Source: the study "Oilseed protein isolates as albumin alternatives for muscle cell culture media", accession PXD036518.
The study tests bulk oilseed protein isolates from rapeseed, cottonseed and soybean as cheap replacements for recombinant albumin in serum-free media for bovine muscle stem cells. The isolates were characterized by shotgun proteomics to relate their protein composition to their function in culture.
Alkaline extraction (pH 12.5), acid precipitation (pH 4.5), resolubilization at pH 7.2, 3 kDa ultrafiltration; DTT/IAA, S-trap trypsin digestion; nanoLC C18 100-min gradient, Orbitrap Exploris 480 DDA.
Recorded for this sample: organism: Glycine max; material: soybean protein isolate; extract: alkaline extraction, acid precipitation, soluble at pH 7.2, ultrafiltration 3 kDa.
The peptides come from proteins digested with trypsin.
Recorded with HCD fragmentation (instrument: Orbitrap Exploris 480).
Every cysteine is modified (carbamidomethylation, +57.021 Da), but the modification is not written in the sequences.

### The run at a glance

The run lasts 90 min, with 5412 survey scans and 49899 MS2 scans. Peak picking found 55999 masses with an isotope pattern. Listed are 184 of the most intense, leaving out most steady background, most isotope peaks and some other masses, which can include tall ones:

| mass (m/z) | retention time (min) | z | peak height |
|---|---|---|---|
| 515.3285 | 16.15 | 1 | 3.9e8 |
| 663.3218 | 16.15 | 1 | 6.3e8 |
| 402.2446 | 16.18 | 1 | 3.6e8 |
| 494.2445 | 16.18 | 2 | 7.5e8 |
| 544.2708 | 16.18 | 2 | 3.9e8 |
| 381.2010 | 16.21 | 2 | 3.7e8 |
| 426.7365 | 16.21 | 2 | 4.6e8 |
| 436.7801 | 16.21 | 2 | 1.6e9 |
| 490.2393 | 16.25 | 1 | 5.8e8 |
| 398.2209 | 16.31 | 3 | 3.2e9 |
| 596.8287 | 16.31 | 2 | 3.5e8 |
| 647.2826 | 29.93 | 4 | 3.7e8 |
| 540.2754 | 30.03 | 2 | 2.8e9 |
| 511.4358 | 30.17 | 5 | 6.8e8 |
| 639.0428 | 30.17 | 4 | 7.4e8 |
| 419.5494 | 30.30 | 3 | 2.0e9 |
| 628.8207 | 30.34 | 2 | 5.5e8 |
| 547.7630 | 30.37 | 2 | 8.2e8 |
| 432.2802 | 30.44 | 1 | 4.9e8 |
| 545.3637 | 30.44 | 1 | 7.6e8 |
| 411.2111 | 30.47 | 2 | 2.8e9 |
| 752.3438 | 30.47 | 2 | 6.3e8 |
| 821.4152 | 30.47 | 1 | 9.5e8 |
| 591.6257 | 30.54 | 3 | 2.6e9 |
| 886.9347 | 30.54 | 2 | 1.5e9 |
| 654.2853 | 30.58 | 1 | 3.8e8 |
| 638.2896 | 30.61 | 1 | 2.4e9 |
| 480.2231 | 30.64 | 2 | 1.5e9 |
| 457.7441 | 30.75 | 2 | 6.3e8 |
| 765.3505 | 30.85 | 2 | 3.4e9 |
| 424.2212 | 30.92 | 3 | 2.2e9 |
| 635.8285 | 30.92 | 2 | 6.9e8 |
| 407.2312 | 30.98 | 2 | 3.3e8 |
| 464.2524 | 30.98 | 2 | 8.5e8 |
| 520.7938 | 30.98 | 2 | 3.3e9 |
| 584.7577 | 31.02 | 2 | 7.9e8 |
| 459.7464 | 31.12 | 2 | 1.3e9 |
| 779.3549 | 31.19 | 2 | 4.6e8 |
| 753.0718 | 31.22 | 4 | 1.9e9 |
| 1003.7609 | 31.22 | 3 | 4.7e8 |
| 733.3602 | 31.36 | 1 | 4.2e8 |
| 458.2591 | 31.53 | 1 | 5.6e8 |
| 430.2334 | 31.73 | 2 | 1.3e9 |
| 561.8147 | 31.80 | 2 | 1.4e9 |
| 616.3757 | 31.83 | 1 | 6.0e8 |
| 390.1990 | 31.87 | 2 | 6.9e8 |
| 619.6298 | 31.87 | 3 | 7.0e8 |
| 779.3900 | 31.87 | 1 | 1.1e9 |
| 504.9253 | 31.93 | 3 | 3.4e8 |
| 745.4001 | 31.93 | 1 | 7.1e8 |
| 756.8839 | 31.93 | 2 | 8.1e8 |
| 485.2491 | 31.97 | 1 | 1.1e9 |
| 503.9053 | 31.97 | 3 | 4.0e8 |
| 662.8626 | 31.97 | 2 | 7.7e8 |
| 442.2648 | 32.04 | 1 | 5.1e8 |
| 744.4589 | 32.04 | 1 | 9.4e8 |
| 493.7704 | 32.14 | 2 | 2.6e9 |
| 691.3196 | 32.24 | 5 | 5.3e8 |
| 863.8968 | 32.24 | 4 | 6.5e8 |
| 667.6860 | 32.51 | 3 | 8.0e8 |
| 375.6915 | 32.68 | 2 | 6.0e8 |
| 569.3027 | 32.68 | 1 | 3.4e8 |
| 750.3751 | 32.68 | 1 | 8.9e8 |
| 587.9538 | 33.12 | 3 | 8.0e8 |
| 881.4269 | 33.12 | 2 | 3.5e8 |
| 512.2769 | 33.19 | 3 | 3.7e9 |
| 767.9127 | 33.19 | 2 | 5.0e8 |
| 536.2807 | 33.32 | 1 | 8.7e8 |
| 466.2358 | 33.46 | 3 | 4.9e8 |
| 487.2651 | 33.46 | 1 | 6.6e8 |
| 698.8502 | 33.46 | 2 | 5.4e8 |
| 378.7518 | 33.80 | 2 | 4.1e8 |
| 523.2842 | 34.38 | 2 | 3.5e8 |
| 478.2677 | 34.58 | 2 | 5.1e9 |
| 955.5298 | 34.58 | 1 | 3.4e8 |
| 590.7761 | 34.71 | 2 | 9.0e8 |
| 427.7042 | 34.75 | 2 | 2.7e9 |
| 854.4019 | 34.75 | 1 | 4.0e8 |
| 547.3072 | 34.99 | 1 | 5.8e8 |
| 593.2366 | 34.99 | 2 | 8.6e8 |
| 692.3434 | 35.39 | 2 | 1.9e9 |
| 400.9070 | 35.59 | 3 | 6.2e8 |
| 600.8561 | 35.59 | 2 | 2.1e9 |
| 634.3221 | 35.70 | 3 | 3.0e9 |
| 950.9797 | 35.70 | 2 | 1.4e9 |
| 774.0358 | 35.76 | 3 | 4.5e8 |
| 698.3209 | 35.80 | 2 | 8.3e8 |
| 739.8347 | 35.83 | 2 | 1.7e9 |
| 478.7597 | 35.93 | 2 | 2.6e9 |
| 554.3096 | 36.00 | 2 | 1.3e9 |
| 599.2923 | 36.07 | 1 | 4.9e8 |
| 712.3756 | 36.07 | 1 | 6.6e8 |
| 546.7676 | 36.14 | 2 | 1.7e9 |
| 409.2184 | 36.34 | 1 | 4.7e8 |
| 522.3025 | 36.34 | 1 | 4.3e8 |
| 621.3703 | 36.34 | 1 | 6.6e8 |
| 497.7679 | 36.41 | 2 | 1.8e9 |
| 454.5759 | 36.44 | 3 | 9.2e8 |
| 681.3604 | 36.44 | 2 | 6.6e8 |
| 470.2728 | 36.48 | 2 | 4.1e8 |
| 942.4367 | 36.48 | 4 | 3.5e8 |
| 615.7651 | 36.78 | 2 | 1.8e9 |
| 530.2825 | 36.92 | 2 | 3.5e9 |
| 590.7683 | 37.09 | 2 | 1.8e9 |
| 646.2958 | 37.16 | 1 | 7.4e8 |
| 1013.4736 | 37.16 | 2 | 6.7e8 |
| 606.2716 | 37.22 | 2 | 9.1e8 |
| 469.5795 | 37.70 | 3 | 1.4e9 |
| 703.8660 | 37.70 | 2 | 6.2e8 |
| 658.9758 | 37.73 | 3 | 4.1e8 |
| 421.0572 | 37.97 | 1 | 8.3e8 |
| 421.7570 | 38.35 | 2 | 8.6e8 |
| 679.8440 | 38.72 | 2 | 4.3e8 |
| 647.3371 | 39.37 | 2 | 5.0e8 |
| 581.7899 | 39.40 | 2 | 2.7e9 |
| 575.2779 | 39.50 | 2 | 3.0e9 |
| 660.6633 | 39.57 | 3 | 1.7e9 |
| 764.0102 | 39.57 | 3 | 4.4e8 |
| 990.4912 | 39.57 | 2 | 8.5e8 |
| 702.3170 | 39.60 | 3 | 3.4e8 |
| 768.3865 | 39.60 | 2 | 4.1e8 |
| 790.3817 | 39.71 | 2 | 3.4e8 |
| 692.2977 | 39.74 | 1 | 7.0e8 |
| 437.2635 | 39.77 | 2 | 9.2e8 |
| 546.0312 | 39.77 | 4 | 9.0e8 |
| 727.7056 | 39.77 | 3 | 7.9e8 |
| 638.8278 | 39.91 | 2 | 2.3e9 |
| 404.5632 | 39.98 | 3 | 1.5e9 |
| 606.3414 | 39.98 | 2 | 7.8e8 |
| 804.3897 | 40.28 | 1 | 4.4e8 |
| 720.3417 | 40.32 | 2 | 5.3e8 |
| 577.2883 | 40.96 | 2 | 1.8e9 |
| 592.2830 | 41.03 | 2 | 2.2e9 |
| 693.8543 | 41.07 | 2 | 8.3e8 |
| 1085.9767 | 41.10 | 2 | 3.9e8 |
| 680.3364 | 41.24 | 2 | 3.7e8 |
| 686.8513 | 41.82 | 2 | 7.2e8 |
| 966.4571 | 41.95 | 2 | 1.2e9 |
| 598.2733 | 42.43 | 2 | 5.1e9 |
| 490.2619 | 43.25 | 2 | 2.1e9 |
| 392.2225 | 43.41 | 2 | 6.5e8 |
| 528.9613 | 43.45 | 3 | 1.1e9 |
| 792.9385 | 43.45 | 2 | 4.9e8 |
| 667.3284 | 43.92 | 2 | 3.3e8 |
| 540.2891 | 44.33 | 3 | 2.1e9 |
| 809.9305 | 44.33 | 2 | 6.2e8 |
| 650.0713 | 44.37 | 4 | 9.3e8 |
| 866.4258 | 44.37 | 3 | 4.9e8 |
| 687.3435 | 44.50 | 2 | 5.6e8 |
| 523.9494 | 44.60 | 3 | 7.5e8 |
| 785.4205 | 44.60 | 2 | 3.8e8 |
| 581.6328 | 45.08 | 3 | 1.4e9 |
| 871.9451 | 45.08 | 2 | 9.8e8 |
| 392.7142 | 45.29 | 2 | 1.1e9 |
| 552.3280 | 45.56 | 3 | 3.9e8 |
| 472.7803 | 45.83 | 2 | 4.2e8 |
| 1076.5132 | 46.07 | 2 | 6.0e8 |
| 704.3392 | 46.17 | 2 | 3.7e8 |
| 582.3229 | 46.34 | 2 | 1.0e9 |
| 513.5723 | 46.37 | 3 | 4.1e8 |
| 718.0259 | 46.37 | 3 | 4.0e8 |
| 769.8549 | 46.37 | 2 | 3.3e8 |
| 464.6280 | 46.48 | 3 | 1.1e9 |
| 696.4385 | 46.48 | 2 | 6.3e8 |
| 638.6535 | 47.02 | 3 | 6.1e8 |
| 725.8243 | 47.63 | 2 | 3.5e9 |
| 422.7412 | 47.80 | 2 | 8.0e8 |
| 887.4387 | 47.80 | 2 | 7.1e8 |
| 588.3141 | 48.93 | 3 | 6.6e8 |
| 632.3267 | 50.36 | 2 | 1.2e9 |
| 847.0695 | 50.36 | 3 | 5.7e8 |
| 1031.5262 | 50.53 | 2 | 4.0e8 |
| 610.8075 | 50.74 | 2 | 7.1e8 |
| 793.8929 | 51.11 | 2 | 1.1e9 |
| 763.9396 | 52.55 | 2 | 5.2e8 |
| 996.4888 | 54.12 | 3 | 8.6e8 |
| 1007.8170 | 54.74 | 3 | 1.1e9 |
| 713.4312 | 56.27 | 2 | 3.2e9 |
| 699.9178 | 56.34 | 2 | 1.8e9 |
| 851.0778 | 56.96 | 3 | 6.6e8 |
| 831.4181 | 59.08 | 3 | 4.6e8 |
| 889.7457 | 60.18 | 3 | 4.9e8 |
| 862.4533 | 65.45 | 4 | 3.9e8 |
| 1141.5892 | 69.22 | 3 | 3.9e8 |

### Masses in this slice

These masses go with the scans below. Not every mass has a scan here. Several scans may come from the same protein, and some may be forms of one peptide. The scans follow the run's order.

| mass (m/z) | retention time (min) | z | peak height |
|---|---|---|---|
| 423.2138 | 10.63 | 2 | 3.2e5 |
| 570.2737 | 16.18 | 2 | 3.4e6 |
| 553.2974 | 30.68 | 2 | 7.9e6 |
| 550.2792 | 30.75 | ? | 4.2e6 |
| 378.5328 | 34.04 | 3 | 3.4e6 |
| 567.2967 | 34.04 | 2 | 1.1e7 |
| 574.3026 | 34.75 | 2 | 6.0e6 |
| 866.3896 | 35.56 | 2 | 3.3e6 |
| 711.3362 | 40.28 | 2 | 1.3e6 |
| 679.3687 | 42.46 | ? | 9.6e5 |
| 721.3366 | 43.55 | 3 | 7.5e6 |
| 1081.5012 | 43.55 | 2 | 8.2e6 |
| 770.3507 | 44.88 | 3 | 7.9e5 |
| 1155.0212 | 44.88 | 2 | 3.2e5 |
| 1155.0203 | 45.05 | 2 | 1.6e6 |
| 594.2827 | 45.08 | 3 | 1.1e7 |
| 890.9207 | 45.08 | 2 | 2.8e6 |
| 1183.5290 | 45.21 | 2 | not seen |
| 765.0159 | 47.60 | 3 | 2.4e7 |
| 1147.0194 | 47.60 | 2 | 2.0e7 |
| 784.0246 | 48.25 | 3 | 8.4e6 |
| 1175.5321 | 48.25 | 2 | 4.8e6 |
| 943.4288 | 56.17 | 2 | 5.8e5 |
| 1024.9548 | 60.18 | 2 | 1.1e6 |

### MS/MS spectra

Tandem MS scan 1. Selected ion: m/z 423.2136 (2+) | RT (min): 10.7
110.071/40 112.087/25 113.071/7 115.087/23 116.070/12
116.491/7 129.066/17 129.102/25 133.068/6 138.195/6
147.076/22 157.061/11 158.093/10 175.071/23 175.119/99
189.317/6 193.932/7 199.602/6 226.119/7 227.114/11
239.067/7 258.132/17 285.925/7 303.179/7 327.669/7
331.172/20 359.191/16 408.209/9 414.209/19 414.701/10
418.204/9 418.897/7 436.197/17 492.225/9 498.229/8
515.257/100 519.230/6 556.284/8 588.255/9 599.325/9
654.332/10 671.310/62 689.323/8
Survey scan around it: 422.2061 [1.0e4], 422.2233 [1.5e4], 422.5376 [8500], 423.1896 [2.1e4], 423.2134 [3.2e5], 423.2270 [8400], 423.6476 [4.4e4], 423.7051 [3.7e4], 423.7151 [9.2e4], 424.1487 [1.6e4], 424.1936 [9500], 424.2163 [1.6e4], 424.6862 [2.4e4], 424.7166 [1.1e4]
Annotated peaks:
175.119 y1
418.204 y3
515.257 y4
258.132 y4++
175.071 b2
331.172 b3
556.284 b5
671.310 b6
158.093 y1-NH3
498.229 y4-NH3
654.332 y5-NH3
327.669 y5-NH3++
157.061 b2-H2O
147.076 a2
303.179 a3
414.209 prec-H2O++
414.701 prec-NH3++
226.119 int PQ
112.087 imm R-NH3
Matches:
1. SSRPQDR: confident
From: Glycinin G1 (GY1, P04776) (or a close relative)

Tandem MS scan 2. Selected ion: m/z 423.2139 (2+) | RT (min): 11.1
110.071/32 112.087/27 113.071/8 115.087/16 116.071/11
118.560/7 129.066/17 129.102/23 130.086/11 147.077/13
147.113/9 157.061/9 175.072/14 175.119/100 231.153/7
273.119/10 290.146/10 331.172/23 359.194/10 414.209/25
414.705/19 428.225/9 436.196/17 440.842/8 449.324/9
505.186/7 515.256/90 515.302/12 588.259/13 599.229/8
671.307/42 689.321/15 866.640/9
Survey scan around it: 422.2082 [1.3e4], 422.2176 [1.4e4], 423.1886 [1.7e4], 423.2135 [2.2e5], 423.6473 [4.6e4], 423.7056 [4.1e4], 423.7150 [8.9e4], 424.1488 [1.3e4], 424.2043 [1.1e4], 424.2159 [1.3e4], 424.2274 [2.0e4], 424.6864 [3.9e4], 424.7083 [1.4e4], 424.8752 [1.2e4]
The same precursor as scan 1 and at about the same time. Shared peaks include scan 1's b2, b3, b6, y1 and y4.
Annotated peaks:
175.119 y1
290.146 y2
515.256 y4
175.072 b2
331.172 b3
428.225 b4
671.307 b6
273.119 y2-NH3
157.061 b2-H2O
147.077 a2
414.209 prec-H2O++
414.705 prec-NH3++
112.087 imm R-NH3
Matches:
1. SSRPQDR: fairly confident
From: Glycinin G1 (GY1, P04776) (or a close relative)

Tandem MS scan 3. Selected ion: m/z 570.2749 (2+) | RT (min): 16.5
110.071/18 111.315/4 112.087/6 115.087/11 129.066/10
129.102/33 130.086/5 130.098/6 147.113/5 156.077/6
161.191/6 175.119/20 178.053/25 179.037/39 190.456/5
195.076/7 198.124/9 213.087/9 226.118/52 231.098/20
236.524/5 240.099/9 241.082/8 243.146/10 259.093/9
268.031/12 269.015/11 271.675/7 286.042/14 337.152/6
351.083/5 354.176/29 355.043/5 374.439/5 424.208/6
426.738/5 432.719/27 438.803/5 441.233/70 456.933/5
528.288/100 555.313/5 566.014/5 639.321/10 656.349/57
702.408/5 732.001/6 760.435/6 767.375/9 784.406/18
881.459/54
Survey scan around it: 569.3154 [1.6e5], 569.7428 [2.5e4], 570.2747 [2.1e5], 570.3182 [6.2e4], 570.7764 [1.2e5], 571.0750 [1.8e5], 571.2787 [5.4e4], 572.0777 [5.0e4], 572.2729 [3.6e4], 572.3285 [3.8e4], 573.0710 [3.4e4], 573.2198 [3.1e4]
Annotated peaks:
175.119 y1
528.288 y4
656.349 y5
784.406 y6
881.459 y7
441.233 y7++
259.093 b2
639.321 y5-NH3
767.375 y6-NH3
432.719 y7-NH3++
241.082 b2-H2O
231.098 a2
198.124 int PQ-CO
226.118 int PQ
354.176 int PQQ
112.087 imm R-NH3
Matches:
1. EEPQQPQQR: confident
From: Glycinin G1 (GY1, P04776)

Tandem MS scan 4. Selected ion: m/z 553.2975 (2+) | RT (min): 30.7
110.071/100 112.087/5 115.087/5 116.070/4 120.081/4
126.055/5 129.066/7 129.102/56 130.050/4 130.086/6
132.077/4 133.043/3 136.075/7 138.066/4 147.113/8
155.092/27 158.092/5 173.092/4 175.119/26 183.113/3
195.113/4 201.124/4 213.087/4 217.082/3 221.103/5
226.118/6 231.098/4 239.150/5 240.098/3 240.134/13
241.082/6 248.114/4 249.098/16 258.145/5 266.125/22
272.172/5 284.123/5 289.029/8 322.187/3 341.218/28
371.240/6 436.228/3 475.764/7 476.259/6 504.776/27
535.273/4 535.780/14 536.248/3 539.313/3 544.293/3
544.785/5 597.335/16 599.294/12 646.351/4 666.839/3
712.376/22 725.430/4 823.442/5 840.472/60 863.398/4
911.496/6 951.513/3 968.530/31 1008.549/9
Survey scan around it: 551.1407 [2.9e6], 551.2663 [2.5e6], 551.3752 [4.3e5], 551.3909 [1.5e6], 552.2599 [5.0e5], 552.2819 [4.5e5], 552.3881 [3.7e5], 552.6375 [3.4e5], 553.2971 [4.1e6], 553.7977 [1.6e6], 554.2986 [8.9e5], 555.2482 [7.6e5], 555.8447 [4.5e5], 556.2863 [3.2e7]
Annotated peaks:
175.119 y1
322.187 y2
436.228 y3
599.294 y4
712.376 y5
840.472 y6
968.530 y7
266.125 b2
158.092 y1-NH3
823.442 y6-NH3
476.259 y7-NH3++
248.114 b2-H2O
249.098 b2-NH3
544.293 prec-H2O++
544.785 prec-NH3++
110.071 imm H
112.087 imm R-NH3
120.081 imm F
136.075 imm Y
Matches:
1. HQKIYNFR: confident
From: Glycinin G1 (GY1, P04776)

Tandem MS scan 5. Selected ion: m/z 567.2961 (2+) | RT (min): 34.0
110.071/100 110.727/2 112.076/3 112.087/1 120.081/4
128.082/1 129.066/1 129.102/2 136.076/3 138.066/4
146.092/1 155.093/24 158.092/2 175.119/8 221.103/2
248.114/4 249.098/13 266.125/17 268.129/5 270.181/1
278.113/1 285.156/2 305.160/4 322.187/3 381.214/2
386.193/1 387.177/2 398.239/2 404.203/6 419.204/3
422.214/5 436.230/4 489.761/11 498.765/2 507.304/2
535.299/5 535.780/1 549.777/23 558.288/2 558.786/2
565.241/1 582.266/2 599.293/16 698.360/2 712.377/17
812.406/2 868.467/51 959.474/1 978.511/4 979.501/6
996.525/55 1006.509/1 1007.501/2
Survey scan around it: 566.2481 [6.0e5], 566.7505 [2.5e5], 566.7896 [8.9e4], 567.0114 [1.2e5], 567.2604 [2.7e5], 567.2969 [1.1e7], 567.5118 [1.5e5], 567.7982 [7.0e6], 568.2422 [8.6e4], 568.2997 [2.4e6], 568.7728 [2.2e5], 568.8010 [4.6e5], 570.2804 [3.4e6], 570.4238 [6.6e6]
Compared with scan 4, the neutral mass is about 28.00 Da heavier. The peaks in common include scan 4's b2, y1, y2, y3, y4 and y5. Moved by the same mass: scan 4's y6 to 868.467, y7 to 996.525.
Annotated peaks:
175.119 y1
322.187 y2
436.230 y3
599.293 y4
712.377 y5
868.467 y6
996.525 y7
498.765 y7++
266.125 b2
422.214 b3
535.299 b4
698.360 b5
812.406 b6
959.474 b7
158.092 y1-NH3
305.160 y2-NH3
419.204 y3-NH3
582.266 y4-NH3
979.501 y7-NH3
248.114 b2-H2O
249.098 b2-NH3
404.203 b3-H2O
507.304 a4
558.288 prec-H2O++
558.786 prec-NH3++
270.181 int K[Formyl]I
278.113 int YN
285.156 int QK[Formyl]
398.239 int QK[Formyl]I
110.071 imm H
112.087 imm R-NH3
120.081 imm F
136.076 imm Y
Matches:
1. HQK[Formyl]IYNFR: fairly confident
From: Glycinin G1 (GY1, P04776)

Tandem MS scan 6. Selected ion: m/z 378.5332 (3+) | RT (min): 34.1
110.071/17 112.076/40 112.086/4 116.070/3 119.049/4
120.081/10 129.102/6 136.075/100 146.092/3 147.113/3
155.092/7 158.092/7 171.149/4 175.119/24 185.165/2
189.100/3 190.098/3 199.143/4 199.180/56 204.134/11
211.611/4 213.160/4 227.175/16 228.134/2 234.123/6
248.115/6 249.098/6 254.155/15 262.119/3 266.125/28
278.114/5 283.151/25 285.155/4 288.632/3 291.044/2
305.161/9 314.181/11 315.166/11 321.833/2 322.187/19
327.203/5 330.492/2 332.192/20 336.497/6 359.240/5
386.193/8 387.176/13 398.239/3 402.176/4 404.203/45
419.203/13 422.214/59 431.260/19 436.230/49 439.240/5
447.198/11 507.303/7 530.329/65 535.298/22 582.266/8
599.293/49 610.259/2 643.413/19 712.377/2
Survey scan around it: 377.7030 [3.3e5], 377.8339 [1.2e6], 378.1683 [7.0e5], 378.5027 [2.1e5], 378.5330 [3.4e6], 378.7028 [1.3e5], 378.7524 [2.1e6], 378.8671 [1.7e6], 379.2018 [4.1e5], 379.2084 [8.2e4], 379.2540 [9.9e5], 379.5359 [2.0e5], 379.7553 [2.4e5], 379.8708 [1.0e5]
The same neutral mass as scan 5, in a different charge state and at about the same time. The peaks in common include scan 5's b2, b3, b4, y1, y2, y3, y4 and y5.
Annotated peaks:
175.119 y1
322.187 y2
436.230 y3
599.293 y4
712.377 y5
266.125 b2
422.214 b3
211.611 b3++
535.298 b4
158.092 y1-NH3
305.161 y2-NH3
419.203 y3-NH3
582.266 y4-NH3
248.115 b2-H2O
249.098 b2-NH3
404.203 b3-H2O
507.303 a4
234.123 int NF-CO
262.119 int NF
278.114 int YN
285.155 int QK[Formyl]
398.239 int QK[Formyl]I
110.071 imm H
112.086 imm R-NH3
120.081 imm F
136.075 imm Y
Matches:
1. HQK[Formyl]IYNFR: fairly confident
From: Glycinin G1 (GY1, P04776)

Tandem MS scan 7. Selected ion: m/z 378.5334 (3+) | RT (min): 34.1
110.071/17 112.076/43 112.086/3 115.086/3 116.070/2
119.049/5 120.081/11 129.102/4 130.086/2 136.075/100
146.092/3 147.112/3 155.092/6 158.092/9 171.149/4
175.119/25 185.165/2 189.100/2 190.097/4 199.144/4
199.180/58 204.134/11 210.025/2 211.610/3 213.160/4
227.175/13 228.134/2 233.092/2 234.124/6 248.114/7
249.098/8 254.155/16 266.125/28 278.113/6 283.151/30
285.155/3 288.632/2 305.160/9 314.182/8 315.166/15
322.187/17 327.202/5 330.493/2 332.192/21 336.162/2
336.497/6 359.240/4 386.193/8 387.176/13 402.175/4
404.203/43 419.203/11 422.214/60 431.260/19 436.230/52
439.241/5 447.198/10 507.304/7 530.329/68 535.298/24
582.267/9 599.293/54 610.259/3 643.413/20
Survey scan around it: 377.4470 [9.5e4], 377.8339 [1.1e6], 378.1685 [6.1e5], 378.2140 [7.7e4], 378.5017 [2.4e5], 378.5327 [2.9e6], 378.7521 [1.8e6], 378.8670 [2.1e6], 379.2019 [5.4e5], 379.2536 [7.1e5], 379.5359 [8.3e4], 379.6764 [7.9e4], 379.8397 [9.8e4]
The same precursor as scan 6 and at about the same time. Shared peaks include that scan's b2, b3, b3++, b4, y1, y2, y3 and y4.
Annotated peaks:
175.119 y1
322.187 y2
436.230 y3
599.293 y4
266.125 b2
422.214 b3
211.610 b3++
535.298 b4
158.092 y1-NH3
305.160 y2-NH3
419.203 y3-NH3
582.267 y4-NH3
248.114 b2-H2O
249.098 b2-NH3
404.203 b3-H2O
507.304 a4
278.113 int YN
285.155 int QK[Formyl]
110.071 imm H
112.086 imm R-NH3
120.081 imm F
136.075 imm Y
Matches:
1. HQK[Formyl]IYNFR: fairly confident
From: Glycinin G1 (GY1, P04776)

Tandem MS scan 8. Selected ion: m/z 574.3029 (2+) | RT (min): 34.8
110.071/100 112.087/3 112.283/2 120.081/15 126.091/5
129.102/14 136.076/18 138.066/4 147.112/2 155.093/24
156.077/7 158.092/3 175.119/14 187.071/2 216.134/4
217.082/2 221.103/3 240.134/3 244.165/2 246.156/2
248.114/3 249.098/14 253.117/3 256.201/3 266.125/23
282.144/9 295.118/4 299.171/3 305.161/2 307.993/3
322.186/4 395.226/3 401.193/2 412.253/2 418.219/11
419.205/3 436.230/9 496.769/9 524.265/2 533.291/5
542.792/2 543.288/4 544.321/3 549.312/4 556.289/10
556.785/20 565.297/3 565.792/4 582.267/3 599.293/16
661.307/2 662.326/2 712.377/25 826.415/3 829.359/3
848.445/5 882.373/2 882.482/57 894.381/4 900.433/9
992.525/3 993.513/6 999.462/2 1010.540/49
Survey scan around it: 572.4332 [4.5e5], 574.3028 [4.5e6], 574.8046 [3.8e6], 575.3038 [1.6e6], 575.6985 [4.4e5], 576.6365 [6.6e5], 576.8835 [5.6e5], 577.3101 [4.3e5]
Compared with scan 4, the neutral mass is about 42.01 Da heavier. Shared peaks include scan 4's b2, y1, y2 and y4. Moved by the same mass: that scan's y6 to 882.482, y7 to 1010.540.
Annotated peaks:
175.119 y1
322.186 y2
599.293 y4
882.482 y6
1010.540 y7
266.125 b2
436.230 b3
549.312 b4
712.377 b5
826.415 b6
158.092 y1-NH3
305.161 y2-NH3
582.267 y4-NH3
993.513 y7-NH3
248.114 b2-H2O
249.098 b2-NH3
418.219 b3-H2O
419.205 b3-NH3
565.297 prec-H2O++
565.792 prec-NH3++
299.171 int QK[Acetyl]
412.253 int QK[Acetyl]I
110.071 imm H
112.087 imm R-NH3
120.081 imm F
126.091 imm K(ac)-NH3
136.076 imm Y
Matches:
1. HQK[Acetyl]IYNFR: fairly confident
From: Glycinin G1 (GY1, P04776)

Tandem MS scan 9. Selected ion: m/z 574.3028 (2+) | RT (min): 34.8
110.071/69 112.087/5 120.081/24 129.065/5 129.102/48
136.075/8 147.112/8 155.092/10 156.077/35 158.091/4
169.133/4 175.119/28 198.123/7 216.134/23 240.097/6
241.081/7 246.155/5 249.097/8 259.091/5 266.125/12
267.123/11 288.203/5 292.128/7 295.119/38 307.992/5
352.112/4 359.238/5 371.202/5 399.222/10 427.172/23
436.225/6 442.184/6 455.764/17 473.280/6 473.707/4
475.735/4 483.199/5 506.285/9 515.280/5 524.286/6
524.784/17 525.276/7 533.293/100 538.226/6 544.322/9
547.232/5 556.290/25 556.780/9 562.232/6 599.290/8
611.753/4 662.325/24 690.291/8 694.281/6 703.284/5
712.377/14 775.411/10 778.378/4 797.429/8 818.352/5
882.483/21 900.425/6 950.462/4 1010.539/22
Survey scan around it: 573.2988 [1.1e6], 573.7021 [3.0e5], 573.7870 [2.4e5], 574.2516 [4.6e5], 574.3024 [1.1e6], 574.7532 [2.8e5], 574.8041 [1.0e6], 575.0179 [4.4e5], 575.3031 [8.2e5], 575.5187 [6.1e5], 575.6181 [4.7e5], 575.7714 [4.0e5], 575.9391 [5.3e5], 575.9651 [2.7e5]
The same precursor as scan 8 and at about the same time. Recurring here: scan 8's b2, b3, b5, y1, y4, y6 and y7.
Annotated peaks:
175.119 y1
599.290 y4
882.483 y6
1010.539 y7
266.125 b2
436.225 b3
712.377 b5
158.091 y1-NH3
249.097 b2-NH3
110.071 imm H
112.087 imm R-NH3
120.081 imm F
136.075 imm Y
Matches:
1. HQK[Acetyl]IYNFR: fairly confident
From: Glycinin G1 (GY1, P04776)

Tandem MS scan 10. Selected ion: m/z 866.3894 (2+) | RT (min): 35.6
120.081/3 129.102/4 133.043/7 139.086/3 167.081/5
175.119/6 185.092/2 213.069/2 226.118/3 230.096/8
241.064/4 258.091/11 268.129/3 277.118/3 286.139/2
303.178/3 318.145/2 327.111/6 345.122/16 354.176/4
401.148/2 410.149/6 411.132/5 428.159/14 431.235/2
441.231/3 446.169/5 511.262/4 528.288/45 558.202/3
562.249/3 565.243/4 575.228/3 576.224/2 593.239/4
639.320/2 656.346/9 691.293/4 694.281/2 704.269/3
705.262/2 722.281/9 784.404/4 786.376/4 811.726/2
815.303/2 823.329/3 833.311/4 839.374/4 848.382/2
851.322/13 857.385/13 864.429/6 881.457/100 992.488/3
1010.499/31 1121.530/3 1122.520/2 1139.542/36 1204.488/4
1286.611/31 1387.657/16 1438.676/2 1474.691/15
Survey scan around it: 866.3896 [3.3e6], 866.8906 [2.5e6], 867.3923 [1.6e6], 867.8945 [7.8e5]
Against scan 3, this peptide measures about 592.23 Da heavier. Recurring here: that scan's y1, y4, y5, y6, y7 and y7++. Shifted by that mass: scan 3's b2 to 851.322 (b7 here).
Annotated peaks:
175.119 y1
303.178 y2
431.235 y3
528.288 y4
656.346 y5
784.404 y6
881.457 y7
441.231 y7++
1010.499 y8
1139.542 y9
1286.611 y10
1387.657 y11
1474.691 y12
786.376 y13++
258.091 b2
345.122 b3
446.169 b4
593.239 b5
722.281 b6
851.322 b7
1204.488 b10
511.262 y4-NH3
639.320 y5-NH3
864.429 y7-NH3
992.488 y8-H2O
1121.530 y9-H2O
1122.520 y9-NH3
327.111 b3-H2O
428.159 b4-H2O
575.228 b5-H2O
704.269 b6-H2O
833.311 b7-H2O
133.043 a1
230.096 a2
565.243 a5
694.281 a6
823.329 a7
857.385 prec-H2O++
167.081 int PS-H2O
185.092 int PS
226.118 int PQ
268.129 int PST-H2O
277.118 int FE
286.139 int PST
354.176 int PQQ
562.249 int PSTFE
691.293 int PSTFEE
120.081 imm F
Matches:
1. CPSTFEEPQQPQQR: confident
From: Glycinin G1 (GY1, P04776)

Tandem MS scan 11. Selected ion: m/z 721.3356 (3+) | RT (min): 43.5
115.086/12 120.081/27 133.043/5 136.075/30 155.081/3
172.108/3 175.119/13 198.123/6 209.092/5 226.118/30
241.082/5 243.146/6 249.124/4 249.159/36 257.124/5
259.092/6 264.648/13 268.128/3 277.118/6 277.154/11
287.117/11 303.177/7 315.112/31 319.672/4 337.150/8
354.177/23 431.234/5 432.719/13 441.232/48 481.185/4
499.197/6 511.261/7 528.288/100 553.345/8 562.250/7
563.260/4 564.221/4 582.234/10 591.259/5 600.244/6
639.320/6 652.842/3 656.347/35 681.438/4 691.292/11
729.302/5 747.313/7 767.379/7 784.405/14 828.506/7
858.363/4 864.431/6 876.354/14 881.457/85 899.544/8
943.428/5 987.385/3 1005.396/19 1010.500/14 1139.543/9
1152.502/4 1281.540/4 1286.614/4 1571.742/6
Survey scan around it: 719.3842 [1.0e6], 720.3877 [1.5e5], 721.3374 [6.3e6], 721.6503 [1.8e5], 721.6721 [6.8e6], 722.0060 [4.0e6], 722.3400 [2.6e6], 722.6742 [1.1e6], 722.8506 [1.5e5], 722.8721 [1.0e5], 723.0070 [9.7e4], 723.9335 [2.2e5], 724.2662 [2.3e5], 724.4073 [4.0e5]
Relative to scan 10, the neutral mass is about 430.22 Da heavier. Recurring here: scan 10's y4, y5, y6, y7, y7++, y8, y9 and y10. Moved by the same mass: scan 10's b6 to 1152.502 (b10 here), b7 to 1281.540 (b11 here).
Annotated peaks:
175.119 y1
303.177 y2
528.288 y4
264.648 y4++
656.347 y5
784.405 y6
881.457 y7
441.232 y7++
1010.500 y8
1139.543 y9
1286.614 y10
1571.742 y13
943.428 y16++
277.154 b2
591.259 b5
1152.502 b10
1281.540 b11
511.261 y4-NH3
639.320 y5-NH3
767.379 y6-NH3
864.431 y7-NH3
432.719 y7-NH3++
249.159 a2
563.260 a5
155.081 int PG
198.123 int PQ-CO
226.118 int PQ
241.082 int EE-H2O
249.124 int TF
257.124 int QQ
259.092 int EE
277.118 int FE
315.112 int PGC
354.177 int PQQ
499.197 int PGCPS
562.250 int PSTFE
600.244 int PGCPST
691.292 int PSTFEE
120.081 imm F
133.043 imm C(cam)
136.075 imm Y
Matches:
1. IYPGCPSTFEEPQQPQQR: confident
From: Glycinin G1 (GY1, P04776)

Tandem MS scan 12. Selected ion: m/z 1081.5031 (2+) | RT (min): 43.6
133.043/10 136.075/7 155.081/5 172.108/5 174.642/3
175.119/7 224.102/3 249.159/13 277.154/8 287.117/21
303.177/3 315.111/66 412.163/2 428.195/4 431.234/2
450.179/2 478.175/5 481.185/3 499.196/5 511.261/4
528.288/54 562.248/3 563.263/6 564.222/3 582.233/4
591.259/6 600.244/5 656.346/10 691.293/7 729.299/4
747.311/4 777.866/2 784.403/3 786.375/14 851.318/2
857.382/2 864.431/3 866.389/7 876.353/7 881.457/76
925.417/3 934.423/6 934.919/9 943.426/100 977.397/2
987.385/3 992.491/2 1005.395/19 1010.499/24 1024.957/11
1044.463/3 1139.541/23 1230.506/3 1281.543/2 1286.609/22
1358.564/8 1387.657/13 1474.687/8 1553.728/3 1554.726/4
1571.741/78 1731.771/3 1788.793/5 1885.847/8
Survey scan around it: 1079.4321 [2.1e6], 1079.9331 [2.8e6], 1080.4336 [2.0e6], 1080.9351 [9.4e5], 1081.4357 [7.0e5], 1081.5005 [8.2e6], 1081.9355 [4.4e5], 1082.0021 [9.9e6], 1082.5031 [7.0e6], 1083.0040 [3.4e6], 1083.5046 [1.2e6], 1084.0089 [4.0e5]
The same neutral mass as scan 11, in a different charge state and at about the same time. The peaks in common include that scan's y5, y6, y7, y8, y9, y10, y13 and y16++.
Annotated peaks:
175.119 y1
303.177 y2
528.288 y4
656.346 y5
784.403 y6
881.457 y7
1010.499 y8
1139.541 y9
1286.609 y10
1387.657 y11
1474.687 y12
1571.741 y13
786.375 y13++
866.389 y14++
1788.793 y15
1885.847 y16
943.426 y16++
1024.957 y17++
277.154 b2
591.259 b5
1281.543 b11
1731.771 b15
511.261 y4-NH3
864.431 y7-NH3
992.491 y8-H2O
1553.728 y13-H2O
1554.726 y13-NH3
777.866 y13-NH3++
857.382 y14-H2O++
934.423 y16-H2O++
934.919 y16-NH3++
249.159 a2
563.263 a5
155.081 int PG
315.111 int PGC
412.163 int PGCP
478.175 int YPGC
499.196 int PGCPS
562.248 int PSTFE
600.244 int PGCPST
691.293 int PSTFEE
133.043 imm C(cam)
136.075 imm Y
Matches:
1. IYPGCPSTFEEPQQPQQR: confident
From: Glycinin G1 (GY1, P04776)

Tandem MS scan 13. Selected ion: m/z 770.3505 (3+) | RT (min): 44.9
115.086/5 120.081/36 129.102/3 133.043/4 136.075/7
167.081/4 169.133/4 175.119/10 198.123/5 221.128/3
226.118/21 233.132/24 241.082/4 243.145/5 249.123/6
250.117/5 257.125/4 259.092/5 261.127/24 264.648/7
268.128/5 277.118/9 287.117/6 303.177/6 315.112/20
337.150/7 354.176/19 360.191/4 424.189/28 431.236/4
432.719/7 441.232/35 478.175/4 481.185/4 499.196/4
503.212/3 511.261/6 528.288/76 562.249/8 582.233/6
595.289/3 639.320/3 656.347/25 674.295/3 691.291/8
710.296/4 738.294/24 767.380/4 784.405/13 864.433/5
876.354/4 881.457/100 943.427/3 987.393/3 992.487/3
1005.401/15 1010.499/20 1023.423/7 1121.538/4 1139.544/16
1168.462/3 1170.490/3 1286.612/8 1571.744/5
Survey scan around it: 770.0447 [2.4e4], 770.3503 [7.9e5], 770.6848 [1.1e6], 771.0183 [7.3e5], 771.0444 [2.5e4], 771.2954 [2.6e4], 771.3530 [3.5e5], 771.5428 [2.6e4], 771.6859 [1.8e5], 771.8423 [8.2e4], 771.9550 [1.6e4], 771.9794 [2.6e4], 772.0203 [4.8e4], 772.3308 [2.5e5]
Against scan 12, this peptide measures about 147.04 Da heavier. The peaks in common include scan 12's y5, y6, y7, y8, y9, y10, y13 and y16++. Moved by the same mass: that scan's b2 to 424.189 (b3 here), b5 to 738.294 (b6 here).
Annotated peaks:
175.119 y1
303.177 y2
431.236 y3
528.288 y4
264.648 y4++
656.347 y5
784.405 y6
881.457 y7
441.232 y7++
1010.499 y8
1139.544 y9
1286.612 y10
1571.744 y13
943.427 y16++
261.127 b2
424.189 b3
738.294 b6
1023.423 b9
1170.490 b10
511.261 y4-NH3
639.320 y5-NH3
767.380 y6-NH3
864.433 y7-NH3
432.719 y7-NH3++
992.487 y8-H2O
1121.538 y9-H2O
360.191 b3-CH4SO
674.295 b6-CH4SO
233.132 a2
710.296 a6
198.123 int PQ-CO
221.128 int TF-CO
226.118 int PQ
241.082 int EE-H2O
249.123 int TF
257.125 int QQ
259.092 int EE
277.118 int FE
315.112 int PGC
354.176 int PQQ
478.175 int YPGC
499.196 int PGCPS
503.212 int FEEP
562.249 int PSTFE
691.291 int PSTFEE
120.081 imm F
133.043 imm C(cam)
136.075 imm Y
Matches:
1. M[Oxidation]IYPGCPSTFEEPQQPQQR: confident
From: Glycinin G1 (GY1, P04776)

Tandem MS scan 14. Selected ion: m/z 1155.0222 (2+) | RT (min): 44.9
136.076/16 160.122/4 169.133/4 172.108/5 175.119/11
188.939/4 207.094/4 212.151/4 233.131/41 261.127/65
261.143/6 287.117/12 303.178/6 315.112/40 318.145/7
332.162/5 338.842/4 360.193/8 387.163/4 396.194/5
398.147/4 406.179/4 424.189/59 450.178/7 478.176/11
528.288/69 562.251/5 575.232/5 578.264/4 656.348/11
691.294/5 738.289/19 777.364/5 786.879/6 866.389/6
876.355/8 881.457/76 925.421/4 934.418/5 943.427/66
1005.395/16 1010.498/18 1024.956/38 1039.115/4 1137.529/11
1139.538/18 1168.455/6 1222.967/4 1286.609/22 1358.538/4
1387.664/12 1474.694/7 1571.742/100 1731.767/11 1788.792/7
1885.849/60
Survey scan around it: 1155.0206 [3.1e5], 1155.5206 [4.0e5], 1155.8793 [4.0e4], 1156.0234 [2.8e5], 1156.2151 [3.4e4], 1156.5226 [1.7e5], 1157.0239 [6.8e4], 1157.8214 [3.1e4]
Same neutral mass as scan 13, at another charge and at about the same time. Recurring here: scan 13's y4, y5, y7, y8, y9, y10, y13 and y16++.
Annotated peaks:
175.119 y1
303.178 y2
528.288 y4
656.348 y5
881.457 y7
1010.498 y8
1139.538 y9
1286.609 y10
1387.664 y11
1474.694 y12
1571.742 y13
1731.767 y14
866.389 y14++
1788.792 y15
1885.849 y16
943.427 y16++
1024.956 y17++
261.127 b2
424.189 b3
578.264 b5
738.289 b6
777.364 y13-H2O++
934.418 y16-H2O++
360.193 b3-CH4SO
406.179 b3-H2O
233.131 a2
396.194 a3
315.112 int PGC
318.145 int YPG
478.176 int YPGC
562.251 int PSTFE
691.294 int PSTFEE
136.076 imm Y
Matches:
1. M[Oxidation]IYPGCPSTFEEPQQPQQR: confident
From: Glycinin G1 (GY1, P04776)

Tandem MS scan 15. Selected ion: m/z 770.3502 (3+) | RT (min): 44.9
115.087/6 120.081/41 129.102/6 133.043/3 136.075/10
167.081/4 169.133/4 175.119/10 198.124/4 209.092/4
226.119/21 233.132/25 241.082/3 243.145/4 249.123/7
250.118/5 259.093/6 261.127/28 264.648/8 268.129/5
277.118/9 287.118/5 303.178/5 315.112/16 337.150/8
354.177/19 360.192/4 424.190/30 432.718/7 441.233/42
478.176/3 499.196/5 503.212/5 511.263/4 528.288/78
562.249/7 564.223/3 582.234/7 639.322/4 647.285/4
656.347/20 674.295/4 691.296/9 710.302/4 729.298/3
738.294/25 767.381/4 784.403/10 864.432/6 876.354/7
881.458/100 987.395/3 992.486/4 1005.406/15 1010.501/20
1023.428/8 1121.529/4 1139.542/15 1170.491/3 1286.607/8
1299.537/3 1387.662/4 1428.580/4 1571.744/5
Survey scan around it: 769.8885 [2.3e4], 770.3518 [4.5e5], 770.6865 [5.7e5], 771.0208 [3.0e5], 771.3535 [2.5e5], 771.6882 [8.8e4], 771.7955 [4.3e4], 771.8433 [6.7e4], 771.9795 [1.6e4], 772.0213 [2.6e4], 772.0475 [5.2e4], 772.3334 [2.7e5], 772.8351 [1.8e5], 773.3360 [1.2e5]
The same precursor as scan 13 and at about the same time. The peaks in common include scan 13's y5, y6, y7, y7++, y8, y9, y10 and y13.
Annotated peaks:
175.119 y1
303.178 y2
528.288 y4
264.648 y4++
656.347 y5
784.403 y6
881.458 y7
441.233 y7++
1010.501 y8
1139.542 y9
1286.607 y10
1387.662 y11
1571.744 y13
261.127 b2
424.190 b3
738.294 b6
1023.428 b9
1170.491 b10
1299.537 b11
1428.580 b12
511.263 y4-NH3
639.322 y5-NH3
767.381 y6-NH3
864.432 y7-NH3
432.718 y7-NH3++
992.486 y8-H2O
1121.529 y9-H2O
360.192 b3-CH4SO
674.295 b6-CH4SO
233.132 a2
710.302 a6
198.124 int PQ-CO
226.119 int PQ
241.082 int EE-H2O
249.123 int TF
259.093 int EE
277.118 int FE
315.112 int PGC
354.177 int PQQ
478.176 int YPGC
499.196 int PGCPS
503.212 int FEEP
562.249 int PSTFE
691.296 int PSTFEE
120.081 imm F
133.043 imm C(cam)
136.075 imm Y
Matches:
1. M[Oxidation]IYPGCPSTFEEPQQPQQR: confident
From: Glycinin G1 (GY1, P04776)

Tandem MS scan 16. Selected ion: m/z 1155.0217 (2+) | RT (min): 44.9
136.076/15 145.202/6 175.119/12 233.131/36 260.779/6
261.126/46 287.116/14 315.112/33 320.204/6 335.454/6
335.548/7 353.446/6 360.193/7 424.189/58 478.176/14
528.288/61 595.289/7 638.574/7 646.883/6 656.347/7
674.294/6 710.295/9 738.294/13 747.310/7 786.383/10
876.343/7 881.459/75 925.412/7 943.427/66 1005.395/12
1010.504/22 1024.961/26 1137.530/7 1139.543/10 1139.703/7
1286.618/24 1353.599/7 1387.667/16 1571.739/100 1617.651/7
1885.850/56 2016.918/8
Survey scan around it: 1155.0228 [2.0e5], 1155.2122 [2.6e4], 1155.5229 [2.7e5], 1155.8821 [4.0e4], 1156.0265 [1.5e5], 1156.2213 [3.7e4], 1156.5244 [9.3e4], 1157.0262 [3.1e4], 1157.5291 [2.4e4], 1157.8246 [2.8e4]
The same neutral mass as scan 15, at another charge and at about the same time. Recurring here: that scan's y4, y5, y7, y8, y9, y10, y11 and y13.
Annotated peaks:
175.119 y1
528.288 y4
656.347 y5
881.459 y7
1010.504 y8
1139.543 y9
1286.618 y10
1387.667 y11
1571.739 y13
786.383 y13++
1885.850 y16
943.427 y16++
1024.961 y17++
261.126 b2
424.189 b3
738.294 b6
360.193 b3-CH4SO
674.294 b6-CH4SO
233.131 a2
710.295 a6
315.112 int PGC
478.176 int YPGC
136.076 imm Y
Matches:
1. M[Oxidation]IYPGCPSTFEEPQQPQQR: confident
From: Glycinin G1 (GY1, P04776)

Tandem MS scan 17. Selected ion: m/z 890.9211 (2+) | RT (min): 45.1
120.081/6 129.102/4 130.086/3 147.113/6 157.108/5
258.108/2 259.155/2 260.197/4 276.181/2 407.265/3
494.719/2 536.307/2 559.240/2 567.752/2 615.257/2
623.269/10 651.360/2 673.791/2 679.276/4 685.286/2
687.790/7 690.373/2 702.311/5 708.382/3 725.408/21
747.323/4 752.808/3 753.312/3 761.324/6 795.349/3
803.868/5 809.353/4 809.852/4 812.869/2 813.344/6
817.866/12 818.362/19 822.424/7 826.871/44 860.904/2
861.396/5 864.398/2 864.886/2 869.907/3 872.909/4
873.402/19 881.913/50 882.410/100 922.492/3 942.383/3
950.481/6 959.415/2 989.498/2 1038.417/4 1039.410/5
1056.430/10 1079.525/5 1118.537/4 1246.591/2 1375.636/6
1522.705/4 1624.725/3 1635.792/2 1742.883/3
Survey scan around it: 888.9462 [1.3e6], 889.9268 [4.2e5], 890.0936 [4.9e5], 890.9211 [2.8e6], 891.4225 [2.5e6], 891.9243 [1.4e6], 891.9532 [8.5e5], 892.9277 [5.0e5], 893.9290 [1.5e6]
Annotated peaks:
147.113 y1
260.197 y2
407.265 y3
536.307 y4
959.415 y7
1624.725 y13
812.869 y13++
651.360 b5
708.382 b6
822.424 b7
950.481 b8
559.240 b9++
623.269 b10++
687.790 b11++
761.324 b12++
817.866 b13++
129.102 y1-H2O
130.086 y1-NH3
813.344 y6-H2O
942.383 y7-NH3
1056.430 y8-NH3
803.868 y13-H2O++
690.373 b6-H2O
679.276 b11-NH3++
752.808 b12-NH3++
809.353 b13-NH3++
276.181 a2
922.492 a8
881.913 prec-H2O++
882.410 prec-NH3++
258.108 int QE
120.081 imm F
753.312 b12-NH3++ isotope
809.852 b13-NH3++ isotope
818.362 b13++ isotope
Matches:
1. RFYLAGNQEQEFLK with a calcium ion in place of two protons (+37.947 Da); the site is not settled: fairly confident
From: Glycinin G1 (GY1, P04776) (or a close relative)

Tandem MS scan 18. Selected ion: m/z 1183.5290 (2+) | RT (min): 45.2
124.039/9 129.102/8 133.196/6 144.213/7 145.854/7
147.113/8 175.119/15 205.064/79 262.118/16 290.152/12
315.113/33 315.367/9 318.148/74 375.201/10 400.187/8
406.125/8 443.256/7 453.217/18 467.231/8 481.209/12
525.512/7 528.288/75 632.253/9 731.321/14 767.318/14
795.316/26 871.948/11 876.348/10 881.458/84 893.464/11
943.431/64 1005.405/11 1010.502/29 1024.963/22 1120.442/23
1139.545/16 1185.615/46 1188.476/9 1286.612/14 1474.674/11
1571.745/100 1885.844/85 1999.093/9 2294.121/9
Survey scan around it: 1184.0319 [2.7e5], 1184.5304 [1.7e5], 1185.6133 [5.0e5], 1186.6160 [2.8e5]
Compared with scan 14, this peptide measures about 57.01 Da heavier. The peaks in common include scan 14's y7, y8, y9, y10, y13, y16, y16++ and y17++. Moved by the same mass: that scan's b2 to 318.148 (b3 here), b3 to 481.209 (b4 here), b6 to 795.316 (b7 here).
Annotated peaks:
175.119 y1
528.288 y4
881.458 y7
1010.502 y8
1139.545 y9
1286.612 y10
1571.745 y13
1885.844 y16
943.431 y16++
1024.963 y17++
205.064 b2
318.148 b3
481.209 b4
795.316 b7
731.321 b7-CH4SO
290.152 a3
453.217 a4
767.318 a7
315.113 int PGC
Matches:
1. GM[Oxidation]IYPGCPSTFEEPQQPQQR: confident
From: Glycinin G1 (GY1, P04776)

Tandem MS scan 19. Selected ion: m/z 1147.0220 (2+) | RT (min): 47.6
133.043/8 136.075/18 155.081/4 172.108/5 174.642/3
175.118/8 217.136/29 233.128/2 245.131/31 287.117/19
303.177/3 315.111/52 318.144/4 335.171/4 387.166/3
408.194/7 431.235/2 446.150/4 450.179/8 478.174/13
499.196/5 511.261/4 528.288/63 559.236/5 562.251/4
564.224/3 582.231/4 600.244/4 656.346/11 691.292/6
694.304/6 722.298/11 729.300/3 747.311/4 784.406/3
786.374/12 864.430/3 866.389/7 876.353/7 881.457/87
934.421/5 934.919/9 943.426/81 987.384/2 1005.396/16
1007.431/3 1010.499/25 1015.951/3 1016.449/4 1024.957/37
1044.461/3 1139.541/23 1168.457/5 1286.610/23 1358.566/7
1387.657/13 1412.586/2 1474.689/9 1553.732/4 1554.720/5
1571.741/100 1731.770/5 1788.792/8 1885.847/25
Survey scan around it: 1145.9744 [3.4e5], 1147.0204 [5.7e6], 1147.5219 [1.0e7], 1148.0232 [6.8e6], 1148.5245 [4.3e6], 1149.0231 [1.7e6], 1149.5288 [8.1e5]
Compared with scan 15, this peptide measures about 16.00 Da lighter. Shared peaks include scan 15's y5, y6, y7, y8, y9, y10, y11 and y13. Moved by the same mass: that scan's b2 to 245.131, b3 to 408.194, b6 to 722.298, b9 to 1007.431, b12 to 1412.586.
Annotated peaks:
175.118 y1
303.177 y2
431.235 y3
528.288 y4
656.346 y5
784.406 y6
881.457 y7
1010.499 y8
1139.541 y9
1286.610 y10
1387.657 y11
1474.689 y12
1571.741 y13
786.374 y13++
1731.770 y14
866.389 y14++
1788.792 y15
1885.847 y16
943.426 y16++
1024.957 y17++
245.131 b2
408.194 b3
722.298 b6
1007.431 b9
1412.586 b12
511.261 y4-NH3
864.430 y7-NH3
1553.732 y13-H2O
1554.720 y13-NH3
934.421 y16-H2O++
934.919 y16-NH3++
1015.951 y17-H2O++
1016.449 y17-NH3++
217.136 a2
694.304 a6
155.081 int PG
315.111 int PGC
318.144 int YPG
478.174 int YPGC
499.196 int PGCPS
562.251 int PSTFE
600.244 int PGCPST
691.292 int PSTFEE
133.043 imm C(cam)
136.075 imm Y
Matches:
1. MIYPGCPSTFEEPQQPQQR: confident
From: Glycinin G1 (GY1, P04776)

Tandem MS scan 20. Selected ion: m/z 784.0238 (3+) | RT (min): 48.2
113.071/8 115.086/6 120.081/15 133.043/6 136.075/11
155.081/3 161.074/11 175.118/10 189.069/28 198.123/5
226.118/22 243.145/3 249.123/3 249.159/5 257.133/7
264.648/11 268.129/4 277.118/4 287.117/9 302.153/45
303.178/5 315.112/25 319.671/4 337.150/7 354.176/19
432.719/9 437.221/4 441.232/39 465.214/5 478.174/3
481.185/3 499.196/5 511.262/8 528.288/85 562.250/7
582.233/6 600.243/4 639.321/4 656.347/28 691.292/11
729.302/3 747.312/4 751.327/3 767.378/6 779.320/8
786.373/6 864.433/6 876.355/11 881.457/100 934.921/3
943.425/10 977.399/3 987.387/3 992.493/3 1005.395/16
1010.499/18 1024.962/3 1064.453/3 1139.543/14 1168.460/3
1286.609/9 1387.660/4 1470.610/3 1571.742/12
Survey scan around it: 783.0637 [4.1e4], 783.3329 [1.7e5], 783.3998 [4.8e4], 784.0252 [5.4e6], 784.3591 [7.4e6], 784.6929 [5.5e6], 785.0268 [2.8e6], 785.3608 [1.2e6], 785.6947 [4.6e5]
Relative to scan 18, the neutral mass is about 15.99 Da lighter. The peaks in common include that scan's y4, y7, y8, y9, y10, y13, y16++ and y17++. Moved by the same mass: that scan's b2 to 189.069, b3 to 302.153, b4 to 465.214, b7 to 779.320.
Annotated peaks:
175.118 y1
303.178 y2
528.288 y4
264.648 y4++
656.347 y5
881.457 y7
441.232 y7++
1010.499 y8
1139.543 y9
1286.609 y10
1387.660 y11
1571.742 y13
786.373 y13++
943.425 y16++
1024.962 y17++
189.069 b2
302.153 b3
465.214 b4
779.320 b7
1064.453 b10
511.262 y4-NH3
639.321 y5-NH3
767.378 y6-NH3
864.433 y7-NH3
432.719 y7-NH3++
992.493 y8-H2O
934.921 y16-NH3++
161.074 a2
437.221 a4
751.327 a7
155.081 int PG
198.123 int PQ-CO
226.118 int PQ
249.123 int TF
277.118 int FE
315.112 int PGC
354.176 int PQQ
478.174 int YPGC
499.196 int PGCPS
562.250 int PSTFE
600.243 int PGCPST
691.292 int PSTFEE
120.081 imm F
133.043 imm C(cam)
136.075 imm Y
Matches:
1. GMIYPGCPSTFEEPQQPQQR: confident
From: Glycinin G1 (GY1, P04776)

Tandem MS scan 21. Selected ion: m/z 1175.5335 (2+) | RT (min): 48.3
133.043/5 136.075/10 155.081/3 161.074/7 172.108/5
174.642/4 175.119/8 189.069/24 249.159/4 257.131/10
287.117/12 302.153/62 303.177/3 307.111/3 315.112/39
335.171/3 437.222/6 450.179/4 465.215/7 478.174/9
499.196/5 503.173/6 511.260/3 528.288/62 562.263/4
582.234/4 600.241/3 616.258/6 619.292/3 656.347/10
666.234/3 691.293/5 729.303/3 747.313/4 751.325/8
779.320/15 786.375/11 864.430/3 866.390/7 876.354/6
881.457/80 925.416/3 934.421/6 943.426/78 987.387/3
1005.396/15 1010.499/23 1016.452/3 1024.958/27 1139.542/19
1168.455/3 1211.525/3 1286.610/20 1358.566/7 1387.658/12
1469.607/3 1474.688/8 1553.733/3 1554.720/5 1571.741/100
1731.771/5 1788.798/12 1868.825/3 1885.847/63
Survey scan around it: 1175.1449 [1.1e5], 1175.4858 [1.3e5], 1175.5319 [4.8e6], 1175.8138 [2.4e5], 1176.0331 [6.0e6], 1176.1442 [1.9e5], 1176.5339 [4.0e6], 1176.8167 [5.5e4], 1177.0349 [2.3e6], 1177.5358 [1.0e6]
The same neutral mass as scan 20, in a different charge state and at about the same time. The peaks in common include scan 20's y8, y9, y10, y11, y13, y13++, y16++ and y17++.
Annotated peaks:
175.119 y1
303.177 y2
528.288 y4
656.347 y5
881.457 y7
1010.499 y8
1139.542 y9
1286.610 y10
1387.658 y11
1474.688 y12
1571.741 y13
786.375 y13++
1731.771 y14
866.390 y14++
1788.798 y15
1885.847 y16
943.426 y16++
1024.958 y17++
189.069 b2
302.153 b3
465.215 b4
562.263 b5
619.292 b6
779.320 b7
1211.525 b11
1469.607 b13
511.260 y4-NH3
864.430 y7-NH3
1553.733 y13-H2O
1554.720 y13-NH3
1868.825 y16-NH3
934.421 y16-H2O++
1016.452 y17-NH3++
161.074 a2
437.222 a4
751.325 a7
155.081 int PG
315.112 int PGC
478.174 int YPGC
499.196 int PGCPS
600.241 int PGCPST
691.293 int PSTFEE
133.043 imm C(cam)
136.075 imm Y
Matches:
1. GMIYPGCPSTFEEPQQPQQR: confident
From: Glycinin G1 (GY1, P04776)

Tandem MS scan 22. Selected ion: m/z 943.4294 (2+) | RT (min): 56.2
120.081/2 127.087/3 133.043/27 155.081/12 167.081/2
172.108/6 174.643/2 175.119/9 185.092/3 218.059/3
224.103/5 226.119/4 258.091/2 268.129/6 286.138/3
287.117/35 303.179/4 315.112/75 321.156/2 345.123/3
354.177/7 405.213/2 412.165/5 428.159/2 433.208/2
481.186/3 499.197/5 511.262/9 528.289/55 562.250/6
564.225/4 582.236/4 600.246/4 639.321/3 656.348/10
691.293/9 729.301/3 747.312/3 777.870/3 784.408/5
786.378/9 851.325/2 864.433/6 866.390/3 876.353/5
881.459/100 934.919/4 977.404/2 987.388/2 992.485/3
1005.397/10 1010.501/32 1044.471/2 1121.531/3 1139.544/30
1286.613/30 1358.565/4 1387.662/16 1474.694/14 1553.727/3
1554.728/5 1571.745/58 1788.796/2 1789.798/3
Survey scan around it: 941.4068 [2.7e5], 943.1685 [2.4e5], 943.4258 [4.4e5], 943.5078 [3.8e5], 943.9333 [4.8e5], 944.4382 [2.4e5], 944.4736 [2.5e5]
Against scan 10, this peptide measures about 154.08 Da heavier. The peaks in common include that scan's y6, y7, y8, y9, y10, y11, y12 and y13++. Shifted by that mass: scan 10's b2 to 412.165 (b4 here), b3 to 499.197 (b5 here), b4 to 600.246 (b6 here), b5 to 747.312 (b7 here), b6 to 876.353 (b8 here).
Annotated peaks:
175.119 y1
303.179 y2
528.289 y4
656.348 y5
784.408 y6
881.459 y7
1010.501 y8
1139.544 y9
1286.613 y10
1387.662 y11
1474.694 y12
1571.745 y13
786.378 y13++
866.390 y14++
1788.796 y15
155.081 b2
315.112 b3
412.165 b4
499.197 b5
600.246 b6
747.312 b7
876.353 b8
1005.397 b9
1358.565 b12
511.262 y4-NH3
639.321 y5-NH3
864.433 y7-NH3
992.485 y8-H2O
1121.531 y9-H2O
1553.727 y13-H2O
1554.728 y13-NH3
777.870 y13-NH3++
481.186 b5-H2O
582.236 b6-H2O
729.301 b7-H2O
987.388 b9-H2O
127.087 a2
287.117 a3
977.404 a9
934.919 prec-NH3++
167.081 int PS-H2O
185.092 int PS
218.059 int GC
226.119 int PQ
258.091 int CP
268.129 int PST-H2O
286.138 int PST
345.123 int CPS
354.177 int PQQ
433.208 int PSTF
562.250 int PSTFE
691.293 int PSTFEE
120.081 imm F
133.043 imm C(cam)
1789.798 y15 isotope
Matches:
1. PGCPSTFEEPQQPQQR: confident
From: Glycinin G1 (GY1, P04776)

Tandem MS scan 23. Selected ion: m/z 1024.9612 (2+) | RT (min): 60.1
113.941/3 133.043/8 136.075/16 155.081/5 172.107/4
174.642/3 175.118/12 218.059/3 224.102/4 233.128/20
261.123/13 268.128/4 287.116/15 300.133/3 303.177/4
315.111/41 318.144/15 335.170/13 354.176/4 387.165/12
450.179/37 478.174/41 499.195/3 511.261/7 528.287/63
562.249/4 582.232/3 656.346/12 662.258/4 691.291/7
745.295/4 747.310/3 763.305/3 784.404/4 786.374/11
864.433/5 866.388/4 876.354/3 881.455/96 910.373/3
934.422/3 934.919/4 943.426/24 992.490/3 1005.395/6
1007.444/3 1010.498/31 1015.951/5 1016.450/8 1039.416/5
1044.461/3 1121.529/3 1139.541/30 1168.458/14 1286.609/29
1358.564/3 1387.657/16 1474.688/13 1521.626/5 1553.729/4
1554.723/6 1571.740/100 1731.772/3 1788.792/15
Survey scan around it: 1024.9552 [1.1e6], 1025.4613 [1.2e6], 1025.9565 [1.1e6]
Relative to scan 11, this peptide measures about 113.08 Da lighter. The peaks in common include that scan's y5, y6, y7, y8, y9, y10, y13 and y16++. Shifted by that mass: that scan's b5 to 478.174 (b4 here), b10 to 1039.416 (b9 here), b11 to 1168.458 (b10 here).
Annotated peaks:
175.118 y1
303.177 y2
528.287 y4
656.346 y5
784.404 y6
881.455 y7
1010.498 y8
1139.541 y9
1286.609 y10
1387.657 y11
1474.688 y12
1571.740 y13
786.374 y13++
1731.772 y14
866.388 y14++
1788.792 y15
943.426 y16++
261.123 b2
318.144 b3
478.174 b4
662.258 b6
763.305 b7
910.373 b8
1039.416 b9
1168.458 b10
1521.626 b13
511.261 y4-NH3
864.433 y7-NH3
992.490 y8-H2O
1121.529 y9-H2O
1553.729 y13-H2O
1554.723 y13-NH3
934.422 y16-H2O++
934.919 y16-NH3++
300.133 b3-H2O
745.295 b7-H2O
233.128 a2
450.179 a4
1015.951 prec-H2O++
1016.450 prec-NH3++
155.081 int PG
218.059 int GC
315.111 int PGC
354.176 int PQQ
499.195 int PGCPS
562.249 int PSTFE
691.291 int PSTFEE
133.043 imm C(cam)
136.075 imm Y
Matches:
1. YPGCPSTFEEPQQPQQR: confident
From: Glycinin G1 (GY1, P04776)

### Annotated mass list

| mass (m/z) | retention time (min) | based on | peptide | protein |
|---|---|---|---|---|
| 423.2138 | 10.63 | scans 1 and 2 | SSRPQDR | GY1 (or a close relative) |
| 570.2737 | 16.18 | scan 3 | EEPQQPQQR | GY1 |
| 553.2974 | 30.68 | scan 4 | HQKIYNFR | GY1 |
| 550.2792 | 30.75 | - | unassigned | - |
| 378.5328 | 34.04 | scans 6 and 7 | HQK[Formyl]IYNFR | GY1 |
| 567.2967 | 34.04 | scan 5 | HQK[Formyl]IYNFR | GY1 |
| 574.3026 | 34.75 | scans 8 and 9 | HQK[Acetyl]IYNFR | GY1 |
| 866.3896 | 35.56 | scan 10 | CPSTFEEPQQPQQR | GY1 |
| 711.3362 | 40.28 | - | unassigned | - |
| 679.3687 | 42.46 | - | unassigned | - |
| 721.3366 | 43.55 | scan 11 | IYPGCPSTFEEPQQPQQR | GY1 |
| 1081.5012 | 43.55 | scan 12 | IYPGCPSTFEEPQQPQQR | GY1 |
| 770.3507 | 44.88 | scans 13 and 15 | M[Oxidation]IYPGCPSTFEEPQQPQQR | GY1 |
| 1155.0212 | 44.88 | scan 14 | M[Oxidation]IYPGCPSTFEEPQQPQQR | GY1 |
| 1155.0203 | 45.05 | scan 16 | M[Oxidation]IYPGCPSTFEEPQQPQQR | GY1 |
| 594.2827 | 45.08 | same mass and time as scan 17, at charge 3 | RFYLAGNQEQEFLK plus a calcium ion in place of two protons (+37.947 Da), site not determined | GY1 (or a close relative) |
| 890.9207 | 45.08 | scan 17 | RFYLAGNQEQEFLK with a calcium ion in place of two protons (+37.947 Da); the site is not settled | GY1 (or a close relative) |
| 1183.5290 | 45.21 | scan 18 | GM[Oxidation]IYPGCPSTFEEPQQPQQR | GY1 |
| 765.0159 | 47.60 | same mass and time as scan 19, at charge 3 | MIYPGCPSTFEEPQQPQQR | GY1 |
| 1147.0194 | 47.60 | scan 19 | MIYPGCPSTFEEPQQPQQR | GY1 |
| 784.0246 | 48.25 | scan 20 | GMIYPGCPSTFEEPQQPQQR | GY1 |
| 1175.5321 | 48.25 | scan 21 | GMIYPGCPSTFEEPQQPQQR | GY1 |
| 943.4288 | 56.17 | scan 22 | PGCPSTFEEPQQPQQR | GY1 |
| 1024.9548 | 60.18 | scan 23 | YPGCPSTFEEPQQPQQR | GY1 |

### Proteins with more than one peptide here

- Scans 1, 2, 3, 4, 5, 6, 7, 8, 9, 10, 11, 12, 13, 14, 15, 16, 17, 18, 19, 20, 21, 22 and 23: 10 peptides of Glycinin G1 (GY1, P04776). These scans cover residues 101-120, 123-137 and 181-194 of its 495 residues. 2 of the peptides could also come from a close relative.